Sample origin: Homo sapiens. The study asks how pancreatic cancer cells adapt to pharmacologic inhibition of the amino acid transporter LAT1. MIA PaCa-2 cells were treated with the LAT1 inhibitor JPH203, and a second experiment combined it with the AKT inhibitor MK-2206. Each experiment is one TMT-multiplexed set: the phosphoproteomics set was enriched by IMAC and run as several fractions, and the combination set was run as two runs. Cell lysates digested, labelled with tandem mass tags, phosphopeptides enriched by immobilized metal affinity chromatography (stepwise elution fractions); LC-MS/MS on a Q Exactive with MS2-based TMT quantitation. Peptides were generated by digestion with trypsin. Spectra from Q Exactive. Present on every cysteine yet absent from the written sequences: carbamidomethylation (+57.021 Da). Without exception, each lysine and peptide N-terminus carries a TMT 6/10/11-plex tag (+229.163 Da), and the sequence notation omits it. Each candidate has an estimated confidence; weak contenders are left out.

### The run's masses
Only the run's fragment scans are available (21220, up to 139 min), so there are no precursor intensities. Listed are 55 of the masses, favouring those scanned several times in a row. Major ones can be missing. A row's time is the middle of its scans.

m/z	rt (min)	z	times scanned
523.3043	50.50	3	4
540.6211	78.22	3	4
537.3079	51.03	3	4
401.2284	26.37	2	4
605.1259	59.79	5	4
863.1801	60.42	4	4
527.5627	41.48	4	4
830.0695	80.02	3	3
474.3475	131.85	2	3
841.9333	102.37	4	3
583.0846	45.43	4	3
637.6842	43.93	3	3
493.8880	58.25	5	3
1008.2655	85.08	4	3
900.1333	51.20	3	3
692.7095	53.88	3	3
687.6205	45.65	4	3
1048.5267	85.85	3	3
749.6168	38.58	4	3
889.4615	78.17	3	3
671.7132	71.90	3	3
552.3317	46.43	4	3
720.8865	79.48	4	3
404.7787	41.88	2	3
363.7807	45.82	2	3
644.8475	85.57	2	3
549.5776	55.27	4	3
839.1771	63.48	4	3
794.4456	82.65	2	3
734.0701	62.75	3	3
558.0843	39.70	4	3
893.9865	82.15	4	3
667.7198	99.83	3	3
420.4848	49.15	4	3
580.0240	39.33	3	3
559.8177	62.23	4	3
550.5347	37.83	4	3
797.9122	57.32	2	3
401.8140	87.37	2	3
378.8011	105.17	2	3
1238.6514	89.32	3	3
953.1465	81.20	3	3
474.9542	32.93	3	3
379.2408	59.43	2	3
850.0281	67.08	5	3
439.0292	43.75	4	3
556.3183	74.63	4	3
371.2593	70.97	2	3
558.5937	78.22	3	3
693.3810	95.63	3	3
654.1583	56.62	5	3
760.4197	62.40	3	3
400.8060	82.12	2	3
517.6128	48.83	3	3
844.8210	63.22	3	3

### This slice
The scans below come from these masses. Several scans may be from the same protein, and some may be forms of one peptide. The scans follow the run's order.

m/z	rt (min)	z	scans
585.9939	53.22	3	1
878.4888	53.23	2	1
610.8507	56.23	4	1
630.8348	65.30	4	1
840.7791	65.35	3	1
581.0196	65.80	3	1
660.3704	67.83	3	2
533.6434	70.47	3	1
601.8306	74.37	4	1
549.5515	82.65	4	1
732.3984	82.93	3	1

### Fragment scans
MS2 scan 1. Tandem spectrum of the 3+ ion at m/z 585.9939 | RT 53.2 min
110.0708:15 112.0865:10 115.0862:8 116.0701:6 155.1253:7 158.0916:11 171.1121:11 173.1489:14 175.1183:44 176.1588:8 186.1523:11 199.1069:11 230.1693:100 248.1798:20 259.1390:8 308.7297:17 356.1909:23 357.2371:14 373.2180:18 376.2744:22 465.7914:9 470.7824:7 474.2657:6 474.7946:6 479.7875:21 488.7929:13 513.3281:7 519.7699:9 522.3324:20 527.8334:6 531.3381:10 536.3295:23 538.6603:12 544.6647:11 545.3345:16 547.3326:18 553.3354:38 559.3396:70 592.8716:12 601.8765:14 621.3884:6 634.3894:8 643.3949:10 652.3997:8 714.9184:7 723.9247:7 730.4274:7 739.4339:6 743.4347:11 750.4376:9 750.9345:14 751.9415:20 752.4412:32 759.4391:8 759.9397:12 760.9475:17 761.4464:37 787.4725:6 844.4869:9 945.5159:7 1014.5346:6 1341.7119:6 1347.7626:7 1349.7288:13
What each peak is: 230.1693 (tag ion); 175.1183 (y1+); 553.3354 (prec-H3PO4+++); 536.3295 (b7-H3PO4++); 356.1909 (y3-NH3+); 479.7875 (b6-H3PO4++); 373.2180 (y3+); 357.2371 (b3-H3PO4++); 592.8716 (b8-H3PO4++); 158.0916 (y1-NH3+); 643.3949 (b9-H3PO4++); 112.0865 (imm. R-NH3); 844.4869 (y8+); 519.7699 (b6-H2O++); 259.1390 (y2-NH3+); 787.4725 (y7+); 474.2657 (y4+)
ID: GKS(ph)TGSLLTPTR [85%]; something unlisted [15%]

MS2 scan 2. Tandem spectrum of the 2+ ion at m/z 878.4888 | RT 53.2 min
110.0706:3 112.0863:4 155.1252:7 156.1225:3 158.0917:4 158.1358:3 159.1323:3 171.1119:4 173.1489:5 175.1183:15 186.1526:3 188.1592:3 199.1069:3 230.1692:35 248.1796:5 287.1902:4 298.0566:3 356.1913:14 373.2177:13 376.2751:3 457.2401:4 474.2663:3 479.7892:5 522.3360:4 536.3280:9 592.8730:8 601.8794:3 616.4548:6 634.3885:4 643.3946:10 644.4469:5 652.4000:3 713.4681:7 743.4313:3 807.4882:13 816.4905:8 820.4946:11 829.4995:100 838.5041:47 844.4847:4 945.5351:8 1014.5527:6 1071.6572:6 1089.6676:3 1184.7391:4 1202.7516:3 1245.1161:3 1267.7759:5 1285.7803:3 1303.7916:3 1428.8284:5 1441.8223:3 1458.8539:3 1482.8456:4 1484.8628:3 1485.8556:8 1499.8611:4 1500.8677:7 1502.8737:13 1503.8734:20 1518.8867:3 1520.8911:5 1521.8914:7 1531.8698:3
The same neutral mass as scan 1, at another charge and at about the same time. The peaks in common include scan 1's y1+, y3+, y4+ and y8+.
What each peak is: 829.4995 (prec-H3PO4++); 230.1692 (tag ion); 175.1183 (y1+); 356.1913 (y3-NH3+); 373.2177 (y3+); 643.3946 (b9-H3PO4++); 536.3280 (b7-H3PO4++); 945.5351 (y9+); 592.8730 (b8-H3PO4++); 713.4681 (b3-H3PO4+); 616.4548 (a2+); 1071.6572 (b7-H3PO4+); 1014.5527 (y10-H3PO4+); 479.7892 (b6-H3PO4++); 644.4469 (b2+); 1184.7391 (b8-H3PO4+); 171.1119 (internal TP-CO); 287.1902 (b1+); 457.2401 (y4-NH3+); 112.0863 (imm. R-NH3); 158.0917 (y1-NH3+); 844.4847 (y8+); 1285.7803 (b9-H3PO4+); 474.2663 (y4+); 199.1069 (internal TP)
ID: GKS(ph)TGSLLTPTR [98%]

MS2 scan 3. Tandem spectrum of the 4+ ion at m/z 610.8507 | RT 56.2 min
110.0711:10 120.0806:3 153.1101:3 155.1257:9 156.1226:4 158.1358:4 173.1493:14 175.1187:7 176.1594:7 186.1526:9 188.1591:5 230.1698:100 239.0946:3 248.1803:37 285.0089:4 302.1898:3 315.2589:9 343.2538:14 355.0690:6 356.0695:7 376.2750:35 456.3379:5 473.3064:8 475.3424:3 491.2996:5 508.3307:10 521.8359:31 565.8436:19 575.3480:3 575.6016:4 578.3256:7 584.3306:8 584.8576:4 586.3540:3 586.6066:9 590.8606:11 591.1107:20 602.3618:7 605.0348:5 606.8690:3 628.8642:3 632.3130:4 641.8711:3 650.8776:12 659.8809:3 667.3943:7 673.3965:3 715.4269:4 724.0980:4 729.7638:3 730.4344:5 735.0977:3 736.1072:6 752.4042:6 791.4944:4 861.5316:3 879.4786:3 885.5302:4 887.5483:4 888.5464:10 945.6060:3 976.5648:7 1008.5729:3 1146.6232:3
What each peak is: 230.1698 (tag ion); 376.2750 (y1+); 521.8359 (y5++); 565.8436 (b6++); 343.2538 (b1+); 650.8776 (b8-H3PO4++); 508.3307 (b5++); 315.2589 (a1+); 473.3064 (y4++); 667.3943 (internal PPKD); 491.2996 (y2+); 456.3379 (b2+); 945.6060 (y4+); 606.8690 (y7-H3PO4++); 586.3540 (prec-H3PO4++++)
ID: LLSKDDTS(ph)PPKDK [80%]; LLSKDDT(ph)SPPKDK [20%]
The fragments leave the site open.

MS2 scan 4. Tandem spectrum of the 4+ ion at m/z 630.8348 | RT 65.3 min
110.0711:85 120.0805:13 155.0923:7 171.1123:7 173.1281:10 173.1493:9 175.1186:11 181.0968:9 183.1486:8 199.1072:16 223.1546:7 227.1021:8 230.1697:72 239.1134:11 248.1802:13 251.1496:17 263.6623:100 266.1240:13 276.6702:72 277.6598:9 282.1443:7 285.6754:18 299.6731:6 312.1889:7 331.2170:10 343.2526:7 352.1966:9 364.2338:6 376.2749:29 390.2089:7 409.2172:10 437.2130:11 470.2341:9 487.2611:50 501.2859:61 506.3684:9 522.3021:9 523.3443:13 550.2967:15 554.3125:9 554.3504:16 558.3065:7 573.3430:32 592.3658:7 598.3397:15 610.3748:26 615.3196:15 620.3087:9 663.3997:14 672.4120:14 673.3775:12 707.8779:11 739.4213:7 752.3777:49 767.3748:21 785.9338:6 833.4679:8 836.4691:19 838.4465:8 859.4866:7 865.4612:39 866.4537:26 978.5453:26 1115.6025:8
What each peak is: 110.0711 (imm. H); 230.1697 (tag ion); 501.2859 (b3-H3PO4+); 487.2611 (y5+); 752.3777 (y7+); 865.4612 (y8+); 978.5453 (y9+); 598.3397 (b4-H3PO4+); 615.3196 (y6+); 550.2967 (internal PTTHL); 175.1186 (y1+); 437.2130 (internal PTTH); 707.8779 (y13++); 331.2170 (b1+); 470.2341 (y5-NH3+); 352.1966 (internal THL); 1115.6025 (y10+); 312.1889 (internal IPT); 558.3065 (y10++); 390.2089 (y4+); 364.2338 (internal HLI)
ID: TTS(ph)PPLSIPTTHLIHQPAGSR [65%]; TT(ph)SPPLSIPTTHLIHQPAGSR [35%]
The fragments leave the site open.

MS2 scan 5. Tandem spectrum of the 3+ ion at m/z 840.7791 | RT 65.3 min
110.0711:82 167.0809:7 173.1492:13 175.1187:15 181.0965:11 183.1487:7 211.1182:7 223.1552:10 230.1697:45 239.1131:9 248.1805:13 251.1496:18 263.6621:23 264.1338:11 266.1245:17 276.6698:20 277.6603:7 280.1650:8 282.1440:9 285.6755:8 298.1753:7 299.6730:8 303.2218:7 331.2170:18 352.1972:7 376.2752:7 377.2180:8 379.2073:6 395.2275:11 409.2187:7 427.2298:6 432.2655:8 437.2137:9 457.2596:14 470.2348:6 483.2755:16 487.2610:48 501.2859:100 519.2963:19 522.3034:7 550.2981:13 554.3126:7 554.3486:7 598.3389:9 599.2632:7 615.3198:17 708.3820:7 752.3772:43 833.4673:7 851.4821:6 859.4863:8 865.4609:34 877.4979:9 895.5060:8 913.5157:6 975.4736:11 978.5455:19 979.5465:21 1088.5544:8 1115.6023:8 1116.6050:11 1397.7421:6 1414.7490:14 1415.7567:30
What each peak is: 501.2859 (b3-H3PO4+); 110.0711 (imm. H); 487.2610 (y5+); 230.1697 (tag ion); 752.3772 (y7+); 865.4609 (y8+); 979.5465 (y9+ iso1); 978.5455 (y9+); 331.2170 (b1+); 251.1496 (internal HL); 615.3198 (y6+); 266.1245 (internal HQ); 175.1187 (y1+); 1414.7490 (y13+); 550.2981 (internal PTTHL); 975.4736 (b7-H2O+); 395.2275 (internal PPLS); 1116.6050 (y10+ iso1); 223.1552 (internal HL-CO); 437.2137 (internal PTTH); 598.3389 (b4-H3PO4+); 239.1131 (internal TH); 895.5060 (b7-H3PO4+); 1115.6023 (y10+); 432.2655 (b2+); 1088.5544 (b8-H2O+); 280.1650 (internal PLS-H2O); 211.1182 (internal TH-CO); 352.1972 (internal THL); 599.2632 (b3+); 298.1753 (internal PLS); 303.2218 (a1+); 470.2348 (y5-NH3+); 379.2073 (internal IHQ)
ID: TTS(ph)PPLSIPTTHLIHQPAGSR [95%]

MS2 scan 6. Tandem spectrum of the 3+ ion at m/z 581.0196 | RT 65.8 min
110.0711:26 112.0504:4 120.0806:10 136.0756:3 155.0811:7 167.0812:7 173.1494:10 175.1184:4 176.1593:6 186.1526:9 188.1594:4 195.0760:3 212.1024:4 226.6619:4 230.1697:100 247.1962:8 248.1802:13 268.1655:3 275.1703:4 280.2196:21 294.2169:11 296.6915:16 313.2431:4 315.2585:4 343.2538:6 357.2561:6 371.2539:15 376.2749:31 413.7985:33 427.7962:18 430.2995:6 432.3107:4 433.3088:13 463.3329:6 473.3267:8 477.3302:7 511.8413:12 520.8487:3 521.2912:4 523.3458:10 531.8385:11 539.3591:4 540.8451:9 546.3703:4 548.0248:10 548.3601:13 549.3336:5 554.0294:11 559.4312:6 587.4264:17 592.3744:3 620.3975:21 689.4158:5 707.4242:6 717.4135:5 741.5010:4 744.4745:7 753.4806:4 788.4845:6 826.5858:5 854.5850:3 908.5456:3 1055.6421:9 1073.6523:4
What each peak is: 230.1697 (tag ion); 376.2749 (y1+); 620.3975 (y3+); 427.7962 (b4++); 587.4264 (b1+); 371.2539 (b3++); 548.3601 (prec-H3PO4+++ iso1); 511.8413 (b6-H3PO4++); 294.2169 (b1++); 523.3458 (y2+); 548.0248 (prec-H3PO4+++); 120.0806 (imm. F); 1055.6421 (y8-H3PO4+); 477.3302 (b5++); 559.4312 (a1+); 788.4845 (y5-H3PO4+); 826.5858 (a4+); 689.4158 (y4-H3PO4+); 741.5010 (b3+); 268.1655 (internal PGI); 854.5850 (b4+)
ID: KPGIVS(ph)PFK at M+1 [99%]

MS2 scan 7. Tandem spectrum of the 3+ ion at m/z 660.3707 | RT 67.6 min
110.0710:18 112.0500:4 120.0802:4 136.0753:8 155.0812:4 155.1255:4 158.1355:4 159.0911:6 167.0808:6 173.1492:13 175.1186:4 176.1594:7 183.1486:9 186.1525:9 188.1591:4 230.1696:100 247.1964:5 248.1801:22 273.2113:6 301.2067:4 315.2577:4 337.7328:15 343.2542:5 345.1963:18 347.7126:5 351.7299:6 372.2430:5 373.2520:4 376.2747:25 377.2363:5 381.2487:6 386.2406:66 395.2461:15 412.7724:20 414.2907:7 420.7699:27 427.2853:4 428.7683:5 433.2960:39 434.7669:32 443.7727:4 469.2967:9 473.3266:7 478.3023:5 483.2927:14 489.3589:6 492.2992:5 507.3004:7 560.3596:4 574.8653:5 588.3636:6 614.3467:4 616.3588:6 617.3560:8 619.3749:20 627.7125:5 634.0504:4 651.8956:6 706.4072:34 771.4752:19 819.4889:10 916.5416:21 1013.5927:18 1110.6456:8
What each peak is: 230.1696 (tag ion); 386.2406 (b3-H3PO4++); 433.2960 (y2+); 706.4072 (y4+); 434.7669 (b4-H3PO4++); 376.2747 (y1+); 916.5416 (y6+); 619.3749 (y3+); 771.4752 (b3-H3PO4+); 1013.5927 (y7+); 345.1963 (b1+); 483.2927 (b5-H3PO4++); 819.4889 (y5+); 1110.6456 (y8+); 507.3004 (y7++); 588.3636 (b7-H3PO4++); 351.7299 (b2++); 159.0911 (imm. W); 627.7125 (prec-H3PO4+++)
ID: DKS(ph)PPPLSWGK [99%]

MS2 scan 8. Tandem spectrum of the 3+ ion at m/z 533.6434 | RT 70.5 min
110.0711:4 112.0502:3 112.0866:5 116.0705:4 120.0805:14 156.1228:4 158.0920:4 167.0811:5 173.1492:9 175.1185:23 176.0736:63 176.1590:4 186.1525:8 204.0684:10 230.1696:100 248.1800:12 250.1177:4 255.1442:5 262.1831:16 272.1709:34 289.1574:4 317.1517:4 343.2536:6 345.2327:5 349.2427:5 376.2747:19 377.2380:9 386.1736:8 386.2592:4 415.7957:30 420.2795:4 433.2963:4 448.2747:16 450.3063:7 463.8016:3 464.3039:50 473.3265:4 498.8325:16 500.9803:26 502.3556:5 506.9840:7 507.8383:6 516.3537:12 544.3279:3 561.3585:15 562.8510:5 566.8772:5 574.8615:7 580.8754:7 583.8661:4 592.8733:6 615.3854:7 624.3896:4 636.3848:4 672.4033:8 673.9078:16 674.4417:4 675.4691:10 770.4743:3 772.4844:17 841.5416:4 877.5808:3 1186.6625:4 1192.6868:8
What each peak is: 230.1696 (tag ion); 272.1709 (y2+); 500.9803 (prec-H3PO4+++); 175.1185 (y1+); 448.2747 (b2+); 561.3585 (b3+); 120.0805 (imm. F); 516.3537 (b5++); 377.2380 (b1+); 615.3854 (b7-H3PO4++); 580.8754 (b6++); 507.8383 (b5-NH3++); 255.1442 (y2-NH3+); 112.0866 (imm. R-NH3); 562.8510 (y8-H3PO4++); 349.2427 (a1+); 420.2795 (a2+); 158.0920 (y1-NH3+); 674.4417 (b4+)
ID: FAILKES(ph)PR [90%]

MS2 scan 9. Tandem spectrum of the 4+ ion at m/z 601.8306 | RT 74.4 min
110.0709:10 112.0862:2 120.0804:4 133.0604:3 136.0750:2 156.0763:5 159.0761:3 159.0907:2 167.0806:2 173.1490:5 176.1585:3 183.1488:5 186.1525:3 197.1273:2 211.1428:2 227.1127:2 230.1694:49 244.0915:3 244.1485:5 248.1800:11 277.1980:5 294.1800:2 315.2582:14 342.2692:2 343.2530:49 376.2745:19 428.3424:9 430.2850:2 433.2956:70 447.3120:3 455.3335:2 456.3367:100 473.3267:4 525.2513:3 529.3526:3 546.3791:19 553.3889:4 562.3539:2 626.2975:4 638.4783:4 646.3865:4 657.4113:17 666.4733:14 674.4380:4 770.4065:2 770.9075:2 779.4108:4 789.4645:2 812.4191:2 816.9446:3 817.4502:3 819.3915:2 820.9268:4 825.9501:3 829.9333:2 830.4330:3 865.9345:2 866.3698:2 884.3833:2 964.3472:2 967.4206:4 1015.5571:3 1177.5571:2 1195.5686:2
What each peak is: 456.3367 (b2+); 433.2956 (y2+); 230.1694 (tag ion); 343.2530 (b1+); 376.2745 (y1+); 546.3791 (y3+); 657.4113 (y4-NH3+); 315.2582 (a1+); 666.4733 (b4+); 428.3424 (a2+); 183.1488 (internal IP-CO); 553.3889 (b3+); 674.4380 (y4+); 638.4783 (a4+); 646.3865 (b11-H3PO4++); 820.9268 (y14-H3PO4++); 817.4502 (b14-H3PO4++ iso1); 159.0761 (internal TG); 244.0915 (internal DQ); 1015.5571 (y7+); 816.9446 (b14-H3PO4++); 529.3526 (y3-NH3+); 865.9345 (b14++); 789.4645 (y5+); 770.9075 (y13-H3PO4++ iso1); 112.0862 (imm. R-NH3); 819.3915 (y13++); 770.4065 (y13-H3PO4++); 211.1428 (internal IP)
ID: LIPITGGNARS(ph)PEDQLGK [95%]

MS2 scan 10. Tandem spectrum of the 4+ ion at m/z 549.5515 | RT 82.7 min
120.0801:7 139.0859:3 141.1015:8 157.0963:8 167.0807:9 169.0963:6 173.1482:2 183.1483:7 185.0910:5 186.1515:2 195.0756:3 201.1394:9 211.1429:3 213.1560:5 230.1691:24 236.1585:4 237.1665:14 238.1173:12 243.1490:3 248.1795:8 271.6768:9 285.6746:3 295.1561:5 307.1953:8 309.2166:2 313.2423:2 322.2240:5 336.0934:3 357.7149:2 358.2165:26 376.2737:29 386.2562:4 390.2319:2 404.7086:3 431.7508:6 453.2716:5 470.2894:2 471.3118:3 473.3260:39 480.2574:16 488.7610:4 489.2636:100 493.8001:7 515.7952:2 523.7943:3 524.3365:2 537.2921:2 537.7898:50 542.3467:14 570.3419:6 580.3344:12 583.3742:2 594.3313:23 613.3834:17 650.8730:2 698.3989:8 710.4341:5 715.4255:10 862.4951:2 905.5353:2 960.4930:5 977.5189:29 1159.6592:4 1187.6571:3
What each peak is: 489.2636 (b6++); 537.7898 (b7++); 473.3260 (y2+); 376.2737 (y1+); 977.5189 (b6+); 358.2165 (b4++); 230.1691 (tag ion); 594.3313 (b8++); 613.3834 (y4-H3PO4+); 480.2574 (b6-H2O++); 237.1665 (y2++); 542.3467 (y3-H3PO4+); 715.4255 (b4+); 167.0807 (internal SP-H2O); 271.6768 (y3-H3PO4++); 698.3989 (b4-NH3+); 307.1953 (y4-H3PO4++); 157.0963 (internal SP-CO); 141.1015 (internal PA-CO); 120.0801 (imm. F); 183.1483 (internal PL-CO); 169.0963 (internal PA); 431.7508 (b5++); 710.4341 (y5-H3PO4+); 185.0910 (internal SP); 960.4930 (b6-NH3+); 1159.6592 (a8+); 336.0934 (internal PAS(ph)); 211.1429 (internal PL); 1187.6571 (b8+); 404.7086 (y5++); 862.4951 (b5+); 470.2894 (b2-NH3+); 583.3742 (b3-NH3+); 650.8730 (b9++)
ID: RTLDFDPLLSPAS(ph)PK [99%]

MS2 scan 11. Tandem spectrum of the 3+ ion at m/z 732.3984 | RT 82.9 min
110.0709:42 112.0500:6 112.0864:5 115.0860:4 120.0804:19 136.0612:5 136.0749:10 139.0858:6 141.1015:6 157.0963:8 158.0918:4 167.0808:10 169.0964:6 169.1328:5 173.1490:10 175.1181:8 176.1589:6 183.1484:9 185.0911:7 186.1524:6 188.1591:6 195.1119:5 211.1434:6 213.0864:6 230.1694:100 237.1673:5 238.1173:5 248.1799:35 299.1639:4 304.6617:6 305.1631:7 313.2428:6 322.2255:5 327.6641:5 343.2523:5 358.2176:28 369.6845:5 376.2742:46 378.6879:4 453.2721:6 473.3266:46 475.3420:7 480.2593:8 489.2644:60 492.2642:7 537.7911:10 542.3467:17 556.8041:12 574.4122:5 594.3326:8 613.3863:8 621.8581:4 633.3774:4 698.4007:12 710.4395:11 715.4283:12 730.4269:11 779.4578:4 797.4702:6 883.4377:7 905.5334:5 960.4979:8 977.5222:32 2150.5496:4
The same neutral mass as scan 10, in a different charge state and at about the same time. Shared peaks include scan 10's b4++, b6+, b6++, b7++, b8++, y1+, y2+ and y2++.
What each peak is: 230.1694 (tag ion); 489.2644 (b6++); 376.2742 (y1+); 473.3266 (y2+); 977.5222 (b6+); 358.2176 (b4++); 120.0804 (imm. F); 542.3467 (y3-H3PO4+); 698.4007 (b4-NH3+); 715.4283 (b4+); 710.4395 (y5-H3PO4+); 167.0808 (internal SP-H2O); 537.7911 (b7++); 183.1484 (internal PL-CO); 157.0963 (internal SP-CO); 613.3863 (y4-H3PO4+); 960.4979 (b6-NH3+); 480.2593 (b6-H2O++); 594.3326 (b8++); 185.0911 (internal SP); 213.0864 (internal DP); 141.1015 (internal PA-CO); 211.1434 (internal PL); 169.0964 (internal PA); 797.4702 (y6-H3PO4+); 112.0864 (imm. R-NH3); 237.1673 (y2++)
ID: RTLDFDPLLSPAS(ph)PK [95%]

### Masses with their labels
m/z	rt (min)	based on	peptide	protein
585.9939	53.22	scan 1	GKS(ph)TGSLLTPTR	ARHGAP21
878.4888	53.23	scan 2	GKS(ph)TGSLLTPTR	ARHGAP21
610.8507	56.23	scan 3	LLSKDDTS(ph)PPKDK (site uncertain)	ARHGAP21
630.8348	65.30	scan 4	TTS(ph)PPLSIPTTHLIHQPAGSR (site uncertain)	ARHGAP21
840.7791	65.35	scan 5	TTS(ph)PPLSIPTTHLIHQPAGSR	ARHGAP21
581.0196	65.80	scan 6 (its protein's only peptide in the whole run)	KPGIVS(ph)PFK at M+1	CCM2 (rests on one peptide)
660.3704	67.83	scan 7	DKS(ph)PPPLSWGK	TASOR
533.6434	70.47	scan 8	FAILKES(ph)PR	ARHGAP21
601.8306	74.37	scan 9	LIPITGGNARS(ph)PEDQLGK	TASOR
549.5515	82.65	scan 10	RTLDFDPLLSPAS(ph)PK	AKIRIN2
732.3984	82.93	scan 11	RTLDFDPLLSPAS(ph)PK	AKIRIN2

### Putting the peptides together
- Scans 1, 2, 3, 4, 5 and 8: 4 peptides of Rho GTPase-activating protein 21 (ARHGAP21, Q5T5U3). These scans cover residues 317-337, 1108-1120, 1521-1529 and 1740-1751 of its 1958 residues.
- Scans 7 and 9: 2 peptides of Protein TASOR (TASOR, Q9UK61). These scans cover residues 917-934 and 1649-1659 of its 1670 residues.